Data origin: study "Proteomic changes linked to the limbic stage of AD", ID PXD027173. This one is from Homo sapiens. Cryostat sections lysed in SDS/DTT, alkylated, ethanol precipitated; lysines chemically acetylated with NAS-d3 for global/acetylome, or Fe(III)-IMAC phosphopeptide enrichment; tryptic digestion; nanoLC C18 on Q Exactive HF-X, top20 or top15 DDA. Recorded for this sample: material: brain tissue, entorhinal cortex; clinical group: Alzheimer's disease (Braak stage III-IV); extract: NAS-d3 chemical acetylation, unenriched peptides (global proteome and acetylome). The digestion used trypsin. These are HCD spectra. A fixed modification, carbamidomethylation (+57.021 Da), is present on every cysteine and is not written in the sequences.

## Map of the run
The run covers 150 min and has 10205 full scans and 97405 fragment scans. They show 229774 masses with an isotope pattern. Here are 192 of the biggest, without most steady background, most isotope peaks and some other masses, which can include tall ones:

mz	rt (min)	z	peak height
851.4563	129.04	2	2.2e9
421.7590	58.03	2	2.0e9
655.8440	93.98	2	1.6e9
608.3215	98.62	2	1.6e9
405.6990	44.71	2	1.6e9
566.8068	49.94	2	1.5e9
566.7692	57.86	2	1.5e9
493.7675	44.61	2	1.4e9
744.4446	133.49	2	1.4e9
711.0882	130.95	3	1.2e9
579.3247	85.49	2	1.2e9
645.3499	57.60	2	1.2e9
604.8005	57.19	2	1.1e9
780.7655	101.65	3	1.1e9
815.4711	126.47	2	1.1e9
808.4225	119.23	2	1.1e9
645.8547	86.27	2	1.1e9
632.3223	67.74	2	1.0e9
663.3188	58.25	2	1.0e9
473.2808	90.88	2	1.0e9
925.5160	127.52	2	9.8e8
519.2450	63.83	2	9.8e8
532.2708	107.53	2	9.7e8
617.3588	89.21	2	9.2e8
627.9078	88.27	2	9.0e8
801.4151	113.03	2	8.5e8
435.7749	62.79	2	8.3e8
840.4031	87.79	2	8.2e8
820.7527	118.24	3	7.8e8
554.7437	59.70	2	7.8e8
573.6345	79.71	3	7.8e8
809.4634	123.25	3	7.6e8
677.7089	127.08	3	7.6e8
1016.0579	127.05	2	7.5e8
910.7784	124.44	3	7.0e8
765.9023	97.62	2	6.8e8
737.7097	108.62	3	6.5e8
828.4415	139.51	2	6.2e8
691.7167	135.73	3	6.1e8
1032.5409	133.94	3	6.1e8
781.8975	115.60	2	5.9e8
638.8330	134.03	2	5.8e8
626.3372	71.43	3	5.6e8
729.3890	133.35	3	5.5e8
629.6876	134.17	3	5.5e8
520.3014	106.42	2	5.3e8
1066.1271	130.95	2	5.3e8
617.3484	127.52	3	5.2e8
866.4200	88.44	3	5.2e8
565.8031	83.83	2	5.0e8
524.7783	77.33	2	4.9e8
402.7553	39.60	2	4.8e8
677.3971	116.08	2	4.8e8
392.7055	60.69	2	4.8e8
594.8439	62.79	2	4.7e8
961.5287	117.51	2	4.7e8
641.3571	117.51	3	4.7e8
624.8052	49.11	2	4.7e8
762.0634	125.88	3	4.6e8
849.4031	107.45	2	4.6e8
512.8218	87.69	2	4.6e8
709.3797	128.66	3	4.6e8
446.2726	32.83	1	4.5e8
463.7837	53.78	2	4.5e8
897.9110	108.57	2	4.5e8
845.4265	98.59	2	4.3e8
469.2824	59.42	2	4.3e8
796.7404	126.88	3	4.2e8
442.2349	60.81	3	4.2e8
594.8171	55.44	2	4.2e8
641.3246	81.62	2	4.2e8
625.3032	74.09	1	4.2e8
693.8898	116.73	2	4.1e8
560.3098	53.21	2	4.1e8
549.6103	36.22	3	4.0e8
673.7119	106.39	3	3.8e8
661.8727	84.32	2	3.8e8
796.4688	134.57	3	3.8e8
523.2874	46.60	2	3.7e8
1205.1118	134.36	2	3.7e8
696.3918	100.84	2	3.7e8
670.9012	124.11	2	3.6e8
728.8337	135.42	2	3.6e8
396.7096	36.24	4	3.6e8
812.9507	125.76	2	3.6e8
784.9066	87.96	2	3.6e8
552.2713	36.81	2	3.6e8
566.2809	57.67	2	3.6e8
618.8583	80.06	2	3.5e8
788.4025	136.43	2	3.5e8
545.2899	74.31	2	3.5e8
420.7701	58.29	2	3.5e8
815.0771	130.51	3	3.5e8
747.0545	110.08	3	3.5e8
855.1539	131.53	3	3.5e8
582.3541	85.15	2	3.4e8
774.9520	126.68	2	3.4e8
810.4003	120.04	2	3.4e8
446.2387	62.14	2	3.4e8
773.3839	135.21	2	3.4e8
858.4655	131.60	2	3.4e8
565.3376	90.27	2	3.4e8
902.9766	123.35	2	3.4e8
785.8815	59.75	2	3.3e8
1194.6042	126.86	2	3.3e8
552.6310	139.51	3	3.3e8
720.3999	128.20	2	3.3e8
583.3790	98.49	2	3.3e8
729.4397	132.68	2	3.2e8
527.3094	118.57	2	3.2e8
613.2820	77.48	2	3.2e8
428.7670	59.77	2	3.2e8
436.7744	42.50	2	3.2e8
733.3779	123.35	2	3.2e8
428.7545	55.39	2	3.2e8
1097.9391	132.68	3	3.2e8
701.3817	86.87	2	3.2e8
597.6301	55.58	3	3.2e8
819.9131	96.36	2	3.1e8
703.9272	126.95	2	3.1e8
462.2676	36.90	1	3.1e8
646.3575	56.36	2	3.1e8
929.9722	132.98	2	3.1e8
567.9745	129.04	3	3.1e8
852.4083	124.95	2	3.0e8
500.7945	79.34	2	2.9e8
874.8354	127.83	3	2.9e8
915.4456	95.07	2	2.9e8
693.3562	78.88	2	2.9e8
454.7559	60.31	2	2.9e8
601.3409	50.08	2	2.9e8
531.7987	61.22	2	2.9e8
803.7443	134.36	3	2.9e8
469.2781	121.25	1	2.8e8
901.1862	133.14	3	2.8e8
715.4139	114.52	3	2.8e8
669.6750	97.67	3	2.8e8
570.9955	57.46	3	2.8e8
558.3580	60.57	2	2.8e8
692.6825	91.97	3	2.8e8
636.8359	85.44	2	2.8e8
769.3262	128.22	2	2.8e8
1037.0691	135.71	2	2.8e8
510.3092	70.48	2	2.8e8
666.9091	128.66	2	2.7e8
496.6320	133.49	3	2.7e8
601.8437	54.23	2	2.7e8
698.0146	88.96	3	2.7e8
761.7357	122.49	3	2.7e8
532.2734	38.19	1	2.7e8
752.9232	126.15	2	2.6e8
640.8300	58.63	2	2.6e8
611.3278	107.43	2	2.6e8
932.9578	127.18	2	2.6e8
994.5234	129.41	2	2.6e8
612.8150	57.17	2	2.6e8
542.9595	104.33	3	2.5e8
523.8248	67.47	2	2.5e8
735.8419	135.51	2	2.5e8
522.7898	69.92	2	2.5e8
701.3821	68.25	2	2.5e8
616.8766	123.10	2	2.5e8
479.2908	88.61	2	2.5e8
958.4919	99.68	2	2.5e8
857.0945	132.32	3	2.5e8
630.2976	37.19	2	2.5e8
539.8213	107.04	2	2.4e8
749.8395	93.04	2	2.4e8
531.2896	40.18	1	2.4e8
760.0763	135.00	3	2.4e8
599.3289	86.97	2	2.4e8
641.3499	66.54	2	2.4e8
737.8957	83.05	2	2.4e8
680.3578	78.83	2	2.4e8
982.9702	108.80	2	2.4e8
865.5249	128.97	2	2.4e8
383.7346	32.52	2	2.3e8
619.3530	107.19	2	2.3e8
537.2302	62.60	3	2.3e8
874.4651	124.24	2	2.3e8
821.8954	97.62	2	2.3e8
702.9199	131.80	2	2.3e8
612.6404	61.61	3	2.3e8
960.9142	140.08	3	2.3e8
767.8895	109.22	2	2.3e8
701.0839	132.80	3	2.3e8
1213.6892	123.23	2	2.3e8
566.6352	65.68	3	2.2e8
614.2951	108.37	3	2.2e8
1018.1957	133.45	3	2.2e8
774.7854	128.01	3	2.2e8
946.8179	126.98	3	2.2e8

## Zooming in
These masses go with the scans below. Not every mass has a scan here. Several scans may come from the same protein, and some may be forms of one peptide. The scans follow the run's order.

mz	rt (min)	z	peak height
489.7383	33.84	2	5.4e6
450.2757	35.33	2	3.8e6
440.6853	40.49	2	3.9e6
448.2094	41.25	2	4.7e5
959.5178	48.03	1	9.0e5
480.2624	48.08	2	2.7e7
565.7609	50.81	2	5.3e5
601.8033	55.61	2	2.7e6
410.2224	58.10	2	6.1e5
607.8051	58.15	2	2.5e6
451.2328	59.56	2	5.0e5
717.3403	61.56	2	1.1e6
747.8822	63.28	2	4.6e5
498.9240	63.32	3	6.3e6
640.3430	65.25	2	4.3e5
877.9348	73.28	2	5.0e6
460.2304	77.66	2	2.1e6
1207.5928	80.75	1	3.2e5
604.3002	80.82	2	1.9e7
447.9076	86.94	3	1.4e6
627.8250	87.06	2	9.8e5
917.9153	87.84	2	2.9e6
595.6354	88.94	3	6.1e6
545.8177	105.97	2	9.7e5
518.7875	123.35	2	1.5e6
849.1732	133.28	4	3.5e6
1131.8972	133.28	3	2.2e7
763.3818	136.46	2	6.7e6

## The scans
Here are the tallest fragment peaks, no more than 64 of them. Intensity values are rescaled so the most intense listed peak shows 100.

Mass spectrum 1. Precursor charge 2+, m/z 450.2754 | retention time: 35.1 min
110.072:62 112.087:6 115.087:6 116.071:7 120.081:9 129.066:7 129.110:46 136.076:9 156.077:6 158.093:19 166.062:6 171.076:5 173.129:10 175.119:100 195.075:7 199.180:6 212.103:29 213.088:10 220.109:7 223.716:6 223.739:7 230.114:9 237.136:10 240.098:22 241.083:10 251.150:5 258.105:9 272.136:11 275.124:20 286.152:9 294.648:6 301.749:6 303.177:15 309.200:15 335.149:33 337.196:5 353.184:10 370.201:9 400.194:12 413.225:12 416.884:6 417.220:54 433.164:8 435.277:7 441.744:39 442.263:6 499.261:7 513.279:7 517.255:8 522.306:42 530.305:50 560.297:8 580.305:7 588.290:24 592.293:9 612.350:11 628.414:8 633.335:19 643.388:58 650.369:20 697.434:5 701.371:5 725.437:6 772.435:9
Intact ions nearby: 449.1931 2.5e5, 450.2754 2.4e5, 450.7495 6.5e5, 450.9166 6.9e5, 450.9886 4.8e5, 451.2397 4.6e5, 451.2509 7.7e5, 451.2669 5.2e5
Peak annotations: 175.119 = y1+, 628.414 = y5+, 272.136 = b2+, 499.261 = b4+, 612.350 = b5+, 725.437 = b6+, 158.093 = y1-NH3+, 697.434 = a6+, 112.087 = immonium R-NH3
ID: RDVQLIR (fair, 80%); RNELVIR (speculative, 10%)

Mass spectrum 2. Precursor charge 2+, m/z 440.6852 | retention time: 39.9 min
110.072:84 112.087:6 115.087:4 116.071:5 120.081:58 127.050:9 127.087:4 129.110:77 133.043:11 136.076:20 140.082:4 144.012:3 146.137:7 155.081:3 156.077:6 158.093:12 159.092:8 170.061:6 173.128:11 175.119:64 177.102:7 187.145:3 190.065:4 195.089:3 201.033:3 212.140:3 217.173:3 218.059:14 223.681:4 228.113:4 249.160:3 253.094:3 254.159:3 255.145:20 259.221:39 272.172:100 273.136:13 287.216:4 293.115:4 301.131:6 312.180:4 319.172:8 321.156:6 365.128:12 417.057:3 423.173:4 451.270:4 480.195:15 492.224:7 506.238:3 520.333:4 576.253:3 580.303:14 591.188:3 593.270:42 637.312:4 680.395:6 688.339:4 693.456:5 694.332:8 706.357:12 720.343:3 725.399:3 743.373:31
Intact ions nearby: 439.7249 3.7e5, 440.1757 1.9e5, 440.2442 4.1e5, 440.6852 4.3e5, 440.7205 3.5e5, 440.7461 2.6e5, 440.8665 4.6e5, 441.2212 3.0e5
Peak annotations: 175.119 = y1+, 272.172 = y2+, 218.059 = b2+, 365.128 = b3+, 158.093 = y1-NH3+, 254.159 = y2-H2O+, 255.145 = y2-NH3+, 591.188 = b5-H2O+, 133.043 = a1+, 190.065 = a2+, 112.087 = immonium R-NH3, 120.081 = immonium F
ID: CGFEDPR (good, 95%)

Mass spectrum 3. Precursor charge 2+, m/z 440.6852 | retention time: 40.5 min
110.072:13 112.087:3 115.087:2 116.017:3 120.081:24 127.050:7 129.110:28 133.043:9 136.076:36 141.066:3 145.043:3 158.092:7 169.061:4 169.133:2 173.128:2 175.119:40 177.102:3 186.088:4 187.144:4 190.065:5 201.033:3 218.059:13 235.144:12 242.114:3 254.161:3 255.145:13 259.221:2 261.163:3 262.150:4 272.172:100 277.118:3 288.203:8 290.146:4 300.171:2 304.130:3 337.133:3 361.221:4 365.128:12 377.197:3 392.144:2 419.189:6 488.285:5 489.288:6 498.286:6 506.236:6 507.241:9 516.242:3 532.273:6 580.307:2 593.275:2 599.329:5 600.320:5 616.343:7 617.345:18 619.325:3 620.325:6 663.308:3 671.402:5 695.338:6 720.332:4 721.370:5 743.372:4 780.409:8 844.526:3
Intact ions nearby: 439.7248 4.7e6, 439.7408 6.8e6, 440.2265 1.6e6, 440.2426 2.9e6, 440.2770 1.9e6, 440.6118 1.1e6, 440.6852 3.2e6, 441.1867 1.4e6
The same precursor as scan 2. Shared peaks include that scan's b2+, b3+, y1+ and y2+.
Peak annotations: 175.119 = y1+, 272.172 = y2+, 516.242 = y4+, 663.308 = y5+, 720.332 = y6+, 218.059 = b2+, 365.128 = b3+, 158.092 = y1-NH3+, 254.161 = y2-H2O+, 255.145 = y2-NH3+, 133.043 = a1+, 190.065 = a2+, 337.133 = a3+, 277.118 = FE internal, 392.144 = FED internal, 112.087 = immonium R-NH3, 120.081 = immonium F
ID: CGFEDPR (good, 95%)

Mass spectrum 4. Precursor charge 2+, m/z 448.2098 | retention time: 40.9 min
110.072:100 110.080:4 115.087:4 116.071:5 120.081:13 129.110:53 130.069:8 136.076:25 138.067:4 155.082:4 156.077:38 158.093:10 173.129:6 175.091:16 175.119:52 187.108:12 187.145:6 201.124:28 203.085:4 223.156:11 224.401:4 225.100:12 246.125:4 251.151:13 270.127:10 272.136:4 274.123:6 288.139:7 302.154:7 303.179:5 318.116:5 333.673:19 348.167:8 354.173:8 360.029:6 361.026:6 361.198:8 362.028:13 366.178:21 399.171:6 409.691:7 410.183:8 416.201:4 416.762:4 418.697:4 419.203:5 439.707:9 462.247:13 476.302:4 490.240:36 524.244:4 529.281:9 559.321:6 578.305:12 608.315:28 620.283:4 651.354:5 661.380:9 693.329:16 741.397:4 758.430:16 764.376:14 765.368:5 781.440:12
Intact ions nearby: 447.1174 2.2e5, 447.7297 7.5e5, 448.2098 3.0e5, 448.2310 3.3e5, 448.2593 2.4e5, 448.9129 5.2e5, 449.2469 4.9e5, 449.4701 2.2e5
Peak annotations: 175.119 = y1+, 303.179 = y3+, 578.305 = y5+, 693.329 = y6+, 764.376 = y7+, 203.085 = b2+, 318.116 = b3+, 158.093 = y1-NH3+, 175.091 = a2+, 120.081 = immonium F
ID: MADFQAGR (firm, 98%)

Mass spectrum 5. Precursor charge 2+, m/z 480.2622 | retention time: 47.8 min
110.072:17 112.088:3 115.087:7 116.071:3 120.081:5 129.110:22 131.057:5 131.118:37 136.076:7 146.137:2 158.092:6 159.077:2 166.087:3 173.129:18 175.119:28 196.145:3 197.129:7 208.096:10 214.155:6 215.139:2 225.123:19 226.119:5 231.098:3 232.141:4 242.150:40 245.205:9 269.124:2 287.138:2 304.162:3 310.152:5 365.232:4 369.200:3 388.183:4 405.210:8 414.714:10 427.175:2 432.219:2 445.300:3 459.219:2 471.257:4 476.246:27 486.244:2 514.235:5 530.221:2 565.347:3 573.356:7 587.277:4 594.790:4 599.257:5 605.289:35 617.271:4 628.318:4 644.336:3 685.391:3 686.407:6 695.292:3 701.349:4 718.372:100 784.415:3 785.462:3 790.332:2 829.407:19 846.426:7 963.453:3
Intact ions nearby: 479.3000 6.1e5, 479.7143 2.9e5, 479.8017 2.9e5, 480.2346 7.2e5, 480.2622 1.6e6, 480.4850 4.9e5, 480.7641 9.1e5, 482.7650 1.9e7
Peak annotations: 175.119 = y1+, 304.162 = y2+, 405.210 = y3+, 476.246 = y4+, 605.289 = y5+, 718.372 = y6+, 846.426 = y7+, 242.150 = b2+, 158.092 = y1-NH3+, 287.138 = y2-NH3+, 388.183 = y3-NH3+, 459.219 = y4-NH3+, 587.277 = y5-H2O+, 701.349 = y6-NH3+, 829.407 = y7-NH3+, 414.714 = y7-H2O++, 225.123 = b2-NH3+, 214.155 = a2+, 471.257 = prec-H2O++, 231.098 = TE internal, 112.088 = immonium R-NH3
ID: LQLEATER (firm, 99%)

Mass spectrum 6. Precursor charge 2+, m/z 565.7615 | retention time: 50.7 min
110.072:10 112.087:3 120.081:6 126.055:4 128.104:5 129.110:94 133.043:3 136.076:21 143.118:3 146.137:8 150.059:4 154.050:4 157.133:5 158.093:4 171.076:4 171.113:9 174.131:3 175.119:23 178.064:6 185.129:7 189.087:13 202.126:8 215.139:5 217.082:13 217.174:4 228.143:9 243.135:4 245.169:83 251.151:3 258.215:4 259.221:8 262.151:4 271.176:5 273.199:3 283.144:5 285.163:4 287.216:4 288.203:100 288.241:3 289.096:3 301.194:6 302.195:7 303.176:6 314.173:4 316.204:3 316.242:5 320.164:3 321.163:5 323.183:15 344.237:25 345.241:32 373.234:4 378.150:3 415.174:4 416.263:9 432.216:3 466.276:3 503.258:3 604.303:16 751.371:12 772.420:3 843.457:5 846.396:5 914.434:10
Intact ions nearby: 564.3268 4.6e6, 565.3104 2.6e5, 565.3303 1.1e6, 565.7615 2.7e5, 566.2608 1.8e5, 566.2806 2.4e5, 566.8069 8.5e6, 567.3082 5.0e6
Peak annotations: 175.119 = y1+, 303.176 = y2+, 432.216 = y3+, 503.258 = y4+, 604.303 = y5+, 751.371 = y6+, 914.434 = y7+, 217.082 = b2+, 158.093 = y1-NH3+, 189.087 = a2+, 112.087 = immonium R-NH3, 120.081 = immonium F, 136.076 = immonium Y
ID: SEYFTAEQR (firm, 99%)

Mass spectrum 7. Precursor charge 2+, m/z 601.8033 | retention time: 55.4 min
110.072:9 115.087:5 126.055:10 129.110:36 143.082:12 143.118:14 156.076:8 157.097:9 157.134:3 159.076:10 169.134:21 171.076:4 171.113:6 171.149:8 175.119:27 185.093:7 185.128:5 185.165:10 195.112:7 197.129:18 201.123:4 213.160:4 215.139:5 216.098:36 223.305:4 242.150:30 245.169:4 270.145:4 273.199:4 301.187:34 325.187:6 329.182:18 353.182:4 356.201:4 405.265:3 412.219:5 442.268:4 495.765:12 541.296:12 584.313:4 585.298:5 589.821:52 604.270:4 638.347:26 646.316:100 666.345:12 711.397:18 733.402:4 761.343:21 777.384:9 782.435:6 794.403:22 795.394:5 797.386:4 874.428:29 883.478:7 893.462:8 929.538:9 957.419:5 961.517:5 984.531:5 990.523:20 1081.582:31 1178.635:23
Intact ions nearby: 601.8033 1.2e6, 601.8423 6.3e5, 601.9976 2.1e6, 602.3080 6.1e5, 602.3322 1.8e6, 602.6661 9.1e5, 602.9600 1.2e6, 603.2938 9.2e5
Peak annotations: 175.119 = y1+, 646.316 = y6+, 761.343 = y7+, 874.428 = y8+, 159.076 = b2+, 216.098 = b3+, 329.182 = b4+, 442.268 = b5+, 301.187 = a4+
ID: TGGIIDPSTGER (firm, 99%)

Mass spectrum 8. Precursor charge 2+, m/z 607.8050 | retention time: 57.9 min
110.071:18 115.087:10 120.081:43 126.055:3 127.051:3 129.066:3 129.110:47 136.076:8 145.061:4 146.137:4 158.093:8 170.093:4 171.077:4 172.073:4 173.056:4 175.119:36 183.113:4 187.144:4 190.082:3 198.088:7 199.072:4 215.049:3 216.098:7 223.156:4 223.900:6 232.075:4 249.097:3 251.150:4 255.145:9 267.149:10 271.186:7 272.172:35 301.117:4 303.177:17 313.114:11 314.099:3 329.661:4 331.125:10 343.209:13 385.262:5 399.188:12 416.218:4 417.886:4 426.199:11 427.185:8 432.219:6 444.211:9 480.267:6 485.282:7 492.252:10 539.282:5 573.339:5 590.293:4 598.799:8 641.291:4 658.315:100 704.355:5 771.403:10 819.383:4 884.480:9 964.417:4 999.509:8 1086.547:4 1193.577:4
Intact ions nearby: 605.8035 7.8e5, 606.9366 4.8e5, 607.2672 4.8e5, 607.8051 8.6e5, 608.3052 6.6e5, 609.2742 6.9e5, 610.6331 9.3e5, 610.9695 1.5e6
Peak annotations: 175.119 = y1+, 303.177 = y2+, 432.219 = y3+, 658.315 = y5+, 329.661 = y5++, 771.403 = y6+, 884.480 = y7+, 999.509 = y8+, 1086.547 = y9+, 216.098 = b2+, 331.125 = b3+, 444.211 = b4+, 158.093 = y1-NH3+, 641.291 = y5-NH3+, 198.088 = b2-H2O+, 199.072 = b2-NH3+, 313.114 = b3-H2O+, 314.099 = b3-NH3+, 426.199 = b4-H2O+, 427.185 = b4-NH3+, 539.282 = b5-H2O+, 598.799 = prec-H2O++
ID: QSDLIPEEQR (firm, 99%)

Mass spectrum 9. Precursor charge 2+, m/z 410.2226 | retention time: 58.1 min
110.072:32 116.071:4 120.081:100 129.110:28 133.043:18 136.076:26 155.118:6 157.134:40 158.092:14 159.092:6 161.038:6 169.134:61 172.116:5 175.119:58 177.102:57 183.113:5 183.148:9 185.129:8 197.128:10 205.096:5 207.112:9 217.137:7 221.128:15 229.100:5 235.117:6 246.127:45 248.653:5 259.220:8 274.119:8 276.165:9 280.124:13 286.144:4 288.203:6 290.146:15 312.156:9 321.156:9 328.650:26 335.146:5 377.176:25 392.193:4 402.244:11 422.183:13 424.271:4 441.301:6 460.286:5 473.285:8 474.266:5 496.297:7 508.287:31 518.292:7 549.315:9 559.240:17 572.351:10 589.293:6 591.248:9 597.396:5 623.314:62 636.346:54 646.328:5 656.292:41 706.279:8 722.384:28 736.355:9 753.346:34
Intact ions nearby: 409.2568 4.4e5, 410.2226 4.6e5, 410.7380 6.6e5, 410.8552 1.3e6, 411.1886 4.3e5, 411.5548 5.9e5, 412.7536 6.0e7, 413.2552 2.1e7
Peak annotations: 175.119 = y1+, 508.287 = y4+, 623.314 = y5+, 722.384 = y6+, 197.128 = b2+, 312.156 = b3+, 158.092 = y1-NH3+, 321.156 = y2-NH3+, 392.193 = y3-NH3+, 169.134 = a2+, 136.076 = immonium Y
ID: PVDVAYR (good, 90%)

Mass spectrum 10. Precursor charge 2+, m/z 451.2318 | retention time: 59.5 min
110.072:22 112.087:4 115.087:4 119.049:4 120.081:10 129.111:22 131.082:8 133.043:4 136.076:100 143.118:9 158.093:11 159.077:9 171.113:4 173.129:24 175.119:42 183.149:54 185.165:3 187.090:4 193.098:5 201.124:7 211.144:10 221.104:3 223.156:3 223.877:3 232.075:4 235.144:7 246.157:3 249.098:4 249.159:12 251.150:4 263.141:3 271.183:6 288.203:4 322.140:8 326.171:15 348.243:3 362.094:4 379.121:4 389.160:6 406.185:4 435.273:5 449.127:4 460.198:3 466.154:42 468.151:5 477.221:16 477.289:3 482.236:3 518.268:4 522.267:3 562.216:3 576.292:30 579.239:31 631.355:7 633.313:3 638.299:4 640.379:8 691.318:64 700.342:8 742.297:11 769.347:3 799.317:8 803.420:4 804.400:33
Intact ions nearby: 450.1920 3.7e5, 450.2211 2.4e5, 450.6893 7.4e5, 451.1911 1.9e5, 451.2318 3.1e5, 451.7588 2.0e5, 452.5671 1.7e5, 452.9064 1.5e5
Peak annotations: 175.119 = y1+, 246.157 = y2+, 406.185 = y3+, 477.221 = y4+, 576.292 = y5+, 691.318 = y6+, 804.400 = y7+, 211.144 = b2+, 326.171 = b3+, 158.093 = y1-NH3+, 389.160 = y3-NH3+, 460.198 = y4-NH3+, 638.299 = b6-H2O+, 183.149 = a2+, 112.087 = immonium R-NH3, 133.043 = immonium C(cam)
ID: PLDVACAR (firm, 99%)

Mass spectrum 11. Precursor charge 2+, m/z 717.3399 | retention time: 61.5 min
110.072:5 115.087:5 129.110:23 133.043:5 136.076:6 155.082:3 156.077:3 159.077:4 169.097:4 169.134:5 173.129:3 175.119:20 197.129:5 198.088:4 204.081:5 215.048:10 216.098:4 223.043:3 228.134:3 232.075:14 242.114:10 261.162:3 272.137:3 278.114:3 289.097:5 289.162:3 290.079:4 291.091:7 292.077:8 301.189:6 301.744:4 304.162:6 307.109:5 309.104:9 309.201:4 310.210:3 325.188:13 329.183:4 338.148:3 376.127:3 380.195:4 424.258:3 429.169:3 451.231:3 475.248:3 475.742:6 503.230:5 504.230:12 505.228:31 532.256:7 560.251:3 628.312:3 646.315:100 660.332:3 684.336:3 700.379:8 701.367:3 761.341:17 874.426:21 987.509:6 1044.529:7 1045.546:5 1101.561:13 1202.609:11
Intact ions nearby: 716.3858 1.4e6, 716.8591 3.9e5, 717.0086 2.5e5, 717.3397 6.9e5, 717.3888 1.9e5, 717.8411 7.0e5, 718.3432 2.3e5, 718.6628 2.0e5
Compared with scan 7, this peptide measures about 231.07 Da heavier. The peaks in common include scan 7's y1+, y6+, y7+ and y8+. Shifted by that mass: that scan's b4+ to 560.251 (b6+ here).
Peak annotations: 175.119 = y1+, 304.162 = y2+, 646.315 = y6+, 761.341 = y7+, 874.426 = y8+, 987.509 = y9+, 1044.529 = y10+, 1101.561 = y11+, 1202.609 = y12+, 232.075 = b2+, 560.251 = b6+, 628.312 = y6-H2O+, 204.081 = a2+, 532.256 = a6+, 159.077 = TG internal, 198.088 = TGG-H2O internal, 216.098 = TGG internal, 228.134 = GGI internal, 329.183 = TGGI internal, 376.127 = CTGG internal, 133.043 = immonium C(cam)
ID: ACTGGIIDPSTGER (firm, 99%)

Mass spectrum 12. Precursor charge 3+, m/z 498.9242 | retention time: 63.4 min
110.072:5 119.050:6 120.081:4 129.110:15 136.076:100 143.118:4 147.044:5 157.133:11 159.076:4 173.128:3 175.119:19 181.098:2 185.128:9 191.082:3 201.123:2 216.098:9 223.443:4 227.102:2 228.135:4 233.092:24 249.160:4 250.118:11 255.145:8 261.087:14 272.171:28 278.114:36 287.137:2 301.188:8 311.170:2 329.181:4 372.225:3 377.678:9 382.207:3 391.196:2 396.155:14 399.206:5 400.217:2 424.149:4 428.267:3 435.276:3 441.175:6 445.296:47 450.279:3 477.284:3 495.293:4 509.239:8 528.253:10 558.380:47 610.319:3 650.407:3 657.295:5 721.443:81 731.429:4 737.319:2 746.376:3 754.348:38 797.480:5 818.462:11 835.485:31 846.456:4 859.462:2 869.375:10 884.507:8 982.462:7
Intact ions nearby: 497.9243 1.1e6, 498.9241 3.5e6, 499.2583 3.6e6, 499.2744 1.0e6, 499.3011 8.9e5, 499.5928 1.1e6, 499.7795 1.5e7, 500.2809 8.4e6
Peak annotations: 175.119 = y1+, 399.206 = y3+, 528.253 = y4+, 657.295 = y5+, 754.348 = y6+, 377.678 = y6++, 869.375 = y7+, 982.462 = y8+, 185.128 = b2+, 400.217 = b5+, 737.319 = y6-NH3+, 382.207 = b5-H2O+, 495.293 = b6-H2O+, 157.133 = a2+, 372.225 = a5+, 110.072 = immonium H
ID: IATGGIIDPEESHR (firm, 99%)

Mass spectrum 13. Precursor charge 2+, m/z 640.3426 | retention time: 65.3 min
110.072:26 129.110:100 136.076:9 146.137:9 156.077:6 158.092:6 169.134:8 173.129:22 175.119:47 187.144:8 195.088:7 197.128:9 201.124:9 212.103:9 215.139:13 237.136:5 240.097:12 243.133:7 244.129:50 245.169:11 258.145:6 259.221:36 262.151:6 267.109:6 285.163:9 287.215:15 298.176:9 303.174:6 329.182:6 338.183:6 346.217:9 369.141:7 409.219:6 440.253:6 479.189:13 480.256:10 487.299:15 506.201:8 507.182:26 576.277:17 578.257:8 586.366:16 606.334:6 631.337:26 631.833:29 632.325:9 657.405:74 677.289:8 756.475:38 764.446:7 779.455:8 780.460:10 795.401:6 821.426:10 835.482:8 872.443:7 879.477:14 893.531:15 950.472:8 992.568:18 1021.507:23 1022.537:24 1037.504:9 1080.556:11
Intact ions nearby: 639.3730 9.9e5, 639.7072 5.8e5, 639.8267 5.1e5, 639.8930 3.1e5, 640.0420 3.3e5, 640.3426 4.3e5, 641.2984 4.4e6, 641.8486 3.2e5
Peak annotations: 175.119 = y1+, 487.299 = y4+, 586.366 = y5+, 657.405 = y6+, 756.475 = y7+, 893.531 = y8+, 158.092 = y1-NH3+, 240.097 = b2-H2O+, 369.141 = b3-H2O+, 506.201 = b4-H2O+, 507.182 = b4-NH3+, 677.289 = b6-NH3+, 631.337 = prec-H2O++, 631.833 = prec-NH3++, 110.072 = immonium H
ID: QEEHVAVAQLR (firm, 99%)

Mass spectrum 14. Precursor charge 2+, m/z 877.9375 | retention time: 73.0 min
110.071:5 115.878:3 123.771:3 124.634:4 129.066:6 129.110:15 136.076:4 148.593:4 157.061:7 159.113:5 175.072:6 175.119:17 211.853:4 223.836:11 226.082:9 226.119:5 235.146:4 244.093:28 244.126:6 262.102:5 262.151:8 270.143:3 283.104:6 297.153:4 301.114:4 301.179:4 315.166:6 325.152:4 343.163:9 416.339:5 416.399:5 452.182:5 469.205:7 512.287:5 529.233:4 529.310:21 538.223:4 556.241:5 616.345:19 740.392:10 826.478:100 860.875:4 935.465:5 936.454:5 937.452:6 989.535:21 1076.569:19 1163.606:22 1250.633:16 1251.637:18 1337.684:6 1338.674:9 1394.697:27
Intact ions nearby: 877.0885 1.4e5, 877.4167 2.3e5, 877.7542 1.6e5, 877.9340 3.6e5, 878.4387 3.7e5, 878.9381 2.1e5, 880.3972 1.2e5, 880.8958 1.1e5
Peak annotations: 175.119 = y1+, 262.151 = y2+, 529.310 = y5+, 616.345 = y6+, 826.478 = y8+, 989.535 = y9+, 1076.569 = y10+, 1163.606 = y11+, 1250.633 = y12+, 1337.684 = y13+, 1394.697 = y14+, 175.072 = b2+, 262.102 = b3+, 512.287 = y5-NH3+, 157.061 = b2-H2O+, 244.093 = b3-H2O+, 343.163 = b4-H2O+, 136.076 = immonium Y, 1251.637 = y12+ 13C
ID: SSSVGSSSSYPISPAVSR (good, 90%)

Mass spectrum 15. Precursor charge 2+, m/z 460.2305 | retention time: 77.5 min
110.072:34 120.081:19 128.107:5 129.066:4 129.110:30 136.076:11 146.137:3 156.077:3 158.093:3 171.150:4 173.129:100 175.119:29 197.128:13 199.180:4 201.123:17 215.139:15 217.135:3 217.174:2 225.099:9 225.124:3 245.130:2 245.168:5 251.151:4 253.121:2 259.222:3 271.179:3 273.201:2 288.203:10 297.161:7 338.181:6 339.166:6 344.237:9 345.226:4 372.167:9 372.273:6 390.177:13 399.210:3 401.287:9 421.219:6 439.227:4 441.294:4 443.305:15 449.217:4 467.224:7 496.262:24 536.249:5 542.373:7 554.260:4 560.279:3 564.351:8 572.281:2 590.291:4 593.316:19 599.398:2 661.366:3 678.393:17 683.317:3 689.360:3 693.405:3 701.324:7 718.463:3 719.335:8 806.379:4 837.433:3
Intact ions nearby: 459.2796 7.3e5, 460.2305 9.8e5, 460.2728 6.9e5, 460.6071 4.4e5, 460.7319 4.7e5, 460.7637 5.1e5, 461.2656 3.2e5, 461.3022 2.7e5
Peak annotations: 253.121 = y2+, 390.177 = y3+, 590.291 = y5+, 719.335 = y6+, 201.123 = b2+, 372.167 = y3-H2O+, 572.281 = y5-H2O+, 701.324 = y6-H2O+, 173.129 = a2+, 338.181 = SLH internal, 467.224 = ESLH internal, 110.072 = immonium H, 120.081 = immonium F
ID: SLESLHSF (tentative, 40%)

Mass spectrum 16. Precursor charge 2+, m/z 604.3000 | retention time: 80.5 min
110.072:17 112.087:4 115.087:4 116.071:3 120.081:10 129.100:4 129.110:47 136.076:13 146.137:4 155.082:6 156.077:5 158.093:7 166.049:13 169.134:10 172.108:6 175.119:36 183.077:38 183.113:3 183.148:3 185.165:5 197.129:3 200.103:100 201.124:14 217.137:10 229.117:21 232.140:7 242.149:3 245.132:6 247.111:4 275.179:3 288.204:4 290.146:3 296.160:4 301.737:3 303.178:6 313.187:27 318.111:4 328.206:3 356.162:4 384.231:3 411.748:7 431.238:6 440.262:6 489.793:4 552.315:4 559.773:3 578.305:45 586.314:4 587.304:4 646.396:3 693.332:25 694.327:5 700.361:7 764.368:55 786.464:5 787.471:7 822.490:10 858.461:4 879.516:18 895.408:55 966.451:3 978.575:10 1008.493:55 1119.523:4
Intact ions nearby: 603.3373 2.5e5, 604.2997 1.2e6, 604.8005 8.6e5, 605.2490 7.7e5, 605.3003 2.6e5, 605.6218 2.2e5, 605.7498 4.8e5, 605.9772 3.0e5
Relative to scan 4, the neutral mass is about 312.18 Da heavier. The peaks in common include scan 4's y1+, y3+, y5+, y6+ and y7+.
Peak annotations: 175.119 = y1+, 232.140 = y2+, 303.178 = y3+, 431.238 = y4+, 578.305 = y5+, 693.332 = y6+, 764.368 = y7+, 895.408 = y8+, 1008.493 = y9+, 200.103 = b2+, 313.187 = b3+, 158.093 = y1-NH3+, 1119.523 = y10-NH3+, 559.773 = y10-H2O++, 183.077 = b2-NH3+, 296.160 = b3-NH3+, 172.108 = a2+, 217.137 = LM-CO internal, 242.149 = QL internal, 245.132 = LM internal, 318.111 = MAD internal, 112.087 = immonium R-NH3, 120.081 = immonium F
ID: AQLMADFQAGR (firm, 99%)

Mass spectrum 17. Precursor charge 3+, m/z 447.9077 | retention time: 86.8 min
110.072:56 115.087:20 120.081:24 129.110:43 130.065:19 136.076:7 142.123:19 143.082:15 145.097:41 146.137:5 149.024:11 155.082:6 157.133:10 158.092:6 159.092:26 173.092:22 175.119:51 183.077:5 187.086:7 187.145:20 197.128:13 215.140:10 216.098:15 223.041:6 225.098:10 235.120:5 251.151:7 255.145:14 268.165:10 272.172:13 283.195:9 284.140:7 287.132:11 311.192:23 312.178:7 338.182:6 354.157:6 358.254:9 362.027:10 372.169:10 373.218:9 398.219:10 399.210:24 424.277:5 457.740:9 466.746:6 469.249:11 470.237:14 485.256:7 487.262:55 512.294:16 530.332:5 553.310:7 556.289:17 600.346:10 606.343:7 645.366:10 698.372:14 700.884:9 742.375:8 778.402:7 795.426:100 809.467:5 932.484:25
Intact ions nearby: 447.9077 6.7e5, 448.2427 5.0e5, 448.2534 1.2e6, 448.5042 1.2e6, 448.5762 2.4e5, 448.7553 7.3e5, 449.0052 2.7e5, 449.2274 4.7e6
Peak annotations: 175.119 = y1+, 272.172 = y2+, 373.218 = y3+, 487.262 = y4+, 600.346 = y5+, 372.169 = b3+, 485.256 = b4+, 556.289 = b5+, 742.375 = b6+, 158.092 = y1-NH3+, 255.145 = y2-NH3+, 469.249 = y4-H2O+, 470.237 = y4-NH3+, 354.157 = b3-H2O+, 338.182 = SHL internal, 110.072 = immonium H, 120.081 = immonium F, 159.092 = immonium W
ID: FSHLAWINTPR (firm, 99%)

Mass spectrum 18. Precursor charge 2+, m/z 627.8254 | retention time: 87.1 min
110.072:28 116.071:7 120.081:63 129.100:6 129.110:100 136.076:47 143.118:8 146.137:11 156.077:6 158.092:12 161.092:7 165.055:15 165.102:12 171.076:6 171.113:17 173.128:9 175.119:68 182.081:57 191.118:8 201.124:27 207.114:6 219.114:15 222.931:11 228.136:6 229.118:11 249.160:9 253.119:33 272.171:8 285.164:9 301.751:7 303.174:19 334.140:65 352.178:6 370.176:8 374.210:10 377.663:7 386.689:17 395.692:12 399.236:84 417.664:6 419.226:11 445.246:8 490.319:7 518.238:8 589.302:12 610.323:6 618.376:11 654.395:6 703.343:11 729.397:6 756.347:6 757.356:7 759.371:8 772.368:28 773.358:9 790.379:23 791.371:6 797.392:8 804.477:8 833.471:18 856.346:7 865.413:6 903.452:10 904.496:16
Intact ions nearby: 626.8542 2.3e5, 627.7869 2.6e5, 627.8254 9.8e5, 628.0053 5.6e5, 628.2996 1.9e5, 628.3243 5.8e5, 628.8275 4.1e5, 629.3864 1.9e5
Peak annotations: none
ID: none found

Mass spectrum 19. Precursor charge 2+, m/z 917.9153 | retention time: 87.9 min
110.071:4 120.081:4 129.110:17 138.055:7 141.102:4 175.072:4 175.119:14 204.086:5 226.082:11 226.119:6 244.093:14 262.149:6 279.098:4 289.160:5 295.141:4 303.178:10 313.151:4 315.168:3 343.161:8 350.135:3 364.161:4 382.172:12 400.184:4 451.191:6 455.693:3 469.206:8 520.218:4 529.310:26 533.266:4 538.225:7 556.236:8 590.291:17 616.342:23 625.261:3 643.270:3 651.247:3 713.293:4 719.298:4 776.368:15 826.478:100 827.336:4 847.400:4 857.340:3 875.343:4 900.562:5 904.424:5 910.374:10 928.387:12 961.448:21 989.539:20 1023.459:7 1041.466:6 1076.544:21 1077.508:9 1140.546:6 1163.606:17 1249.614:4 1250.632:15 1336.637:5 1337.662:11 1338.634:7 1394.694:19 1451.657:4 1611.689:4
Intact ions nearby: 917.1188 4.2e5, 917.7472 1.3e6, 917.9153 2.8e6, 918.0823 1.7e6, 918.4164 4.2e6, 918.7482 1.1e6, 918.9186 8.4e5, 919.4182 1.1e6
Relative to scan 14, this peptide measures about 79.96 Da heavier. The peaks in common include scan 14's y5+, y6+, y8+, y9+, y11+, y12+, y13+ and y14+.
Peak annotations: 175.119 = y1+, 262.149 = y2+, 529.310 = y5+, 616.342 = y6+, 826.478 = y8+, 989.539 = y9+, 1163.606 = y11+, 1250.632 = y12+, 1337.662 = y13+, 1394.694 = y14+, 175.072 = b2+, 244.093 = b3-H3PO4+, 343.161 = b4-H3PO4+, 400.184 = b5-H3PO4+
ID: SSS(+79.97)VGSSSSYPISPAVSR (good, 90%)

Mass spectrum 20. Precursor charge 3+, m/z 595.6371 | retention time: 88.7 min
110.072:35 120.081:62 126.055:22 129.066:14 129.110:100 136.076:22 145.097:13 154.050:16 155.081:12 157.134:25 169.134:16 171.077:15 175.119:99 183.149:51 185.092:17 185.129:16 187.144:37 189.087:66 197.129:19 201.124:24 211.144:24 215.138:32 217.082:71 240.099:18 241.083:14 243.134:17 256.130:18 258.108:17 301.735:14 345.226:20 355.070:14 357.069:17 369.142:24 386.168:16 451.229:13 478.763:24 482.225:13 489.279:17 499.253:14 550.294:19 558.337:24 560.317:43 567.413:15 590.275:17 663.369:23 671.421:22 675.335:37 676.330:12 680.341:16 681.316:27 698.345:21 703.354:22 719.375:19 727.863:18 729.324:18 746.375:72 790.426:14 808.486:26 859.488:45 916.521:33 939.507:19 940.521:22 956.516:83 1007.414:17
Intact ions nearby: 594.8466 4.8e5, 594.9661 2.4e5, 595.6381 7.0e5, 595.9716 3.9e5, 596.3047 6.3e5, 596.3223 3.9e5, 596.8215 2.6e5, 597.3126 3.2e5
Peak annotations: 175.119 = y1+, 345.226 = y3+, 560.317 = y5+, 675.335 = y6+, 746.375 = y7+, 956.516 = y9+, 478.763 = y9++, 258.108 = b2+, 386.168 = b3+, 499.253 = b4+, 698.345 = b6+, 240.099 = b2-H2O+, 241.083 = b2-NH3+, 369.142 = b3-NH3+, 482.225 = b4-NH3+, 680.341 = b6-H2O+, 681.316 = b6-NH3+
ID: QEQIQAMPLADSQAVR (firm, 99%)

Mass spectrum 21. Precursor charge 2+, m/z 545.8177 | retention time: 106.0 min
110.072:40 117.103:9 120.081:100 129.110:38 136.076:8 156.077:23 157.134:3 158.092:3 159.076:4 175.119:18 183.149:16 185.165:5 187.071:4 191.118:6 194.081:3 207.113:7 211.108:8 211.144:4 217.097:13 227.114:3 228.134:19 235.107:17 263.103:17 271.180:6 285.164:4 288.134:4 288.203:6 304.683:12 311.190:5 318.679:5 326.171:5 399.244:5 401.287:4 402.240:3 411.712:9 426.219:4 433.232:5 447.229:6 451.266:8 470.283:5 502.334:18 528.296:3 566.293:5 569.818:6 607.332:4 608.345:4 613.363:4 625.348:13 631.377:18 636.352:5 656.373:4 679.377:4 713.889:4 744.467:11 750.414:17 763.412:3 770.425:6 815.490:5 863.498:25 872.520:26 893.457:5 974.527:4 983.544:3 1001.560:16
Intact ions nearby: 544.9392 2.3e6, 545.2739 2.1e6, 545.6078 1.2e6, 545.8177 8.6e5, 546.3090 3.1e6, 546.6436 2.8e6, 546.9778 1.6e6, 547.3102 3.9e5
Peak annotations: 175.119 = y1+, 288.203 = y2+, 451.266 = y3+, 566.293 = y4+, 679.377 = y5+, 750.414 = y6+, 863.498 = y7+, 228.134 = b2+, 158.092 = y1-NH3+, 271.180 = y2-NH3+, 974.527 = y8-NH3+, 211.108 = b2-NH3+, 136.076 = immonium Y
ID: VQIALDYLR (firm, 99%)

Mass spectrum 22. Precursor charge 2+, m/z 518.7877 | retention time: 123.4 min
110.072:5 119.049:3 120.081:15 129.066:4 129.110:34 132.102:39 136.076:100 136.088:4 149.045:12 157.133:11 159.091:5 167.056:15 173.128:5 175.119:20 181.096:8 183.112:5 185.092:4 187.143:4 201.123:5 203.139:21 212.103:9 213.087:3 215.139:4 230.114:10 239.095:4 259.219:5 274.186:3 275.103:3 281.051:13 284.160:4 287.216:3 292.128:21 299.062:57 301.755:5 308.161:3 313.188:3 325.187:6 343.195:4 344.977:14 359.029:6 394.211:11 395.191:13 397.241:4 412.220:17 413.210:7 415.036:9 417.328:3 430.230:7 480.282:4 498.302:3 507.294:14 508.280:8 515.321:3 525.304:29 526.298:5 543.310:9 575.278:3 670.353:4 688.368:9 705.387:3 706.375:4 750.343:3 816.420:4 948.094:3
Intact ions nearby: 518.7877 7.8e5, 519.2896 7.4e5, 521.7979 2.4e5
Peak annotations: 132.102 = y1+, 203.139 = y2+, 230.114 = b2+, 343.195 = b3+, 430.230 = b4+, 543.310 = b5+, 706.375 = b6+, 313.188 = y3-H2O+, 212.103 = b2-H2O+, 213.087 = b2-NH3+, 325.187 = b3-H2O+, 412.220 = b4-H2O+, 525.304 = b5-H2O+, 688.368 = b6-H2O+, 816.420 = b7-H2O+, 515.321 = a5+, 173.128 = LS-CO internal, 183.112 = LS-H2O internal, 187.143 = TL-CO internal, 201.123 = LS internal, 215.139 = TL internal, 292.128 = YQ internal, 136.076 = immonium Y
ID: QTLSIYQAL (firm, 99%)

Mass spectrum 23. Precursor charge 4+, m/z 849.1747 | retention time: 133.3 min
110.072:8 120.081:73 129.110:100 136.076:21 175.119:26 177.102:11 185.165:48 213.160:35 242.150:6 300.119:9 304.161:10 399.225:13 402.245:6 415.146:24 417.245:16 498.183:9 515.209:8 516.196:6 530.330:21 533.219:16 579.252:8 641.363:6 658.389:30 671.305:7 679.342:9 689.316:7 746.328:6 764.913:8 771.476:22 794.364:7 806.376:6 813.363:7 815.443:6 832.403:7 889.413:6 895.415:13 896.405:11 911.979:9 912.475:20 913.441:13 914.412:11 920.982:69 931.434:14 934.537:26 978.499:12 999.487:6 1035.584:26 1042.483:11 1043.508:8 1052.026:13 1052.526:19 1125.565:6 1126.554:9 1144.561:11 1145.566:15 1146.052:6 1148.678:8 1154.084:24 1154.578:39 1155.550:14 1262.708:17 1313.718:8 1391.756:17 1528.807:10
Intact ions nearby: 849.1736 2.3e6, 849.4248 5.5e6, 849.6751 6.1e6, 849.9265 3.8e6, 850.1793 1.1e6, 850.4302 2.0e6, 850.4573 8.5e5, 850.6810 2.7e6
Peak annotations: 175.119 = y1+, 304.161 = y2+, 417.245 = y3+, 530.330 = y4+, 658.389 = y5+, 213.160 = b2+, 399.225 = b4+, 813.363 = b8+, 914.412 = b9+, 641.363 = y5-NH3+, 896.405 = b9-H2O+, 794.364 = b15-H2O++, 185.165 = a2+, 300.119 = DPS internal, 415.146 = DPSD internal, 516.196 = PSDDT internal, 579.252 = PNTHE internal, 110.072 = immonium H, 120.081 = immonium F, 136.076 = immonium Y
ID: VLADPSDDTKGFFDPNTHENLTYRQLLER selected as M+2 (good, 90%)

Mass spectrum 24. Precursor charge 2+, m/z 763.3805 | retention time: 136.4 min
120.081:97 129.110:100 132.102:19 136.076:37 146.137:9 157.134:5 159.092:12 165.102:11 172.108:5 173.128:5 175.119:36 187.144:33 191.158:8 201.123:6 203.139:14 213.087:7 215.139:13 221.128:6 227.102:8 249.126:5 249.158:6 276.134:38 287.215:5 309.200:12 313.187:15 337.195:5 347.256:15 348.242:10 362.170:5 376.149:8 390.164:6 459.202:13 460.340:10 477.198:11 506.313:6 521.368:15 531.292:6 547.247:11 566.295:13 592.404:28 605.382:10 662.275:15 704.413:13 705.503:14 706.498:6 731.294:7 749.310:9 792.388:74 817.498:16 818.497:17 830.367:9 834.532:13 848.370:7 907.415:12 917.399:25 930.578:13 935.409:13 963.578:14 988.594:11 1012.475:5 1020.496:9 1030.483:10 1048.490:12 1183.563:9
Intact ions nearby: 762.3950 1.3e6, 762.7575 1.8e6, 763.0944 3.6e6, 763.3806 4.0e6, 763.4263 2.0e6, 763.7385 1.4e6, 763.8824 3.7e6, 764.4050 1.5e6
Peak annotations: 132.102 = y1+, 203.139 = y2+, 213.087 = b2+, 376.149 = b3+, 477.198 = b4+, 662.275 = b6+, 749.310 = b7+, 848.370 = b8+, 935.409 = b9+, 1048.490 = b10+, 313.187 = y3-H2O+, 731.294 = b7-H2O+, 830.367 = b8-H2O+, 917.399 = b9-H2O+, 1030.483 = b10-H2O+, 907.415 = a9+, 1020.496 = a10+, 362.170 = PYT internal, 547.247 = PYTGQ internal, 120.081 = immonium F, 136.076 = immonium Y
ID: DPYTGQSVSLFQAL (firm, 99%)

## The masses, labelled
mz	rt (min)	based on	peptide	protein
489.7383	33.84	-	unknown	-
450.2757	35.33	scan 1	RDVQLIR (uncertain)	PLEC, if the peptide is right
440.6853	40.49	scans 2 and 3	CGFEDPR	PLEC
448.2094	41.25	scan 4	MADFQAGR	PLEC
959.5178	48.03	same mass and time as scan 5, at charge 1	LQLEATER	PLEC
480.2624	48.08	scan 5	LQLEATER	PLEC
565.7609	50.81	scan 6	SEYFTAEQR	PLEC
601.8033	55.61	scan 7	TGGIIDPSTGER	PLEC
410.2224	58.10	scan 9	PVDVAYR	PLEC (or a close relative)
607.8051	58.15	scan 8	QSDLIPEEQR	PLEC
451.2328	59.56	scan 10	PLDVACAR	PLEC
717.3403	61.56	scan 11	ACTGGIIDPSTGER	PLEC
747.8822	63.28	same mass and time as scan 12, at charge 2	IATGGIIDPEESHR	PLEC
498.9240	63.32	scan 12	IATGGIIDPEESHR	PLEC
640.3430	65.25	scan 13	QEEHVAVAQLR	PLEC
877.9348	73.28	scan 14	SSSVGSSSSYPISPAVSR	PLEC
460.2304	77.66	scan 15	SLESLHSF (only a guess)	PLEC, if the peptide is right
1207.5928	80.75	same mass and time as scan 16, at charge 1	AQLMADFQAGR	PLEC
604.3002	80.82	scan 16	AQLMADFQAGR	PLEC
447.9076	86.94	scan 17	FSHLAWINTPR	PRDX3
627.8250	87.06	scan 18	unknown	-
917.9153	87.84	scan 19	SSS(+79.97)VGSSSSYPISPAVSR	PLEC
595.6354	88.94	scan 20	QEQIQAMPLADSQAVR	PLEC
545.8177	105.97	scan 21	VQIALDYLR	PLEC
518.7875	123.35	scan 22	QTLSIYQAL	PLEC
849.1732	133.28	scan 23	VLADPSDDTKGFFDPNTHENLTYRQLLER selected as M+2	PLEC
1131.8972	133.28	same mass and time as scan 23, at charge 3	VLADPSDDTKGFFDPNTHENLTYRQLLER selected as M+2	PLEC
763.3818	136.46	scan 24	DPYTGQSVSLFQAL	PLEC

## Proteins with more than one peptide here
- Scans 2, 3, 4, 5, 6, 7, 8, 9, 10, 11, 12, 13, 14, 16, 19, 20, 21, 22, 23 and 24: 18 peptides of Plectin (PLEC, Q15149). These scans cover residues 240-248, 1367-1382, 1596-1603, 1734-1744, 2962-2968, 3067-3075, 3244-3257, 3290-3297, 3638-3666, 3729-3749, 3839-3847, 4184-4197, 4384-4401, 4453-4466 and 4494-4500 of its 4684 residues. 1 of the peptides could also come from a close relative. Scans 1 and 15 may belong here too.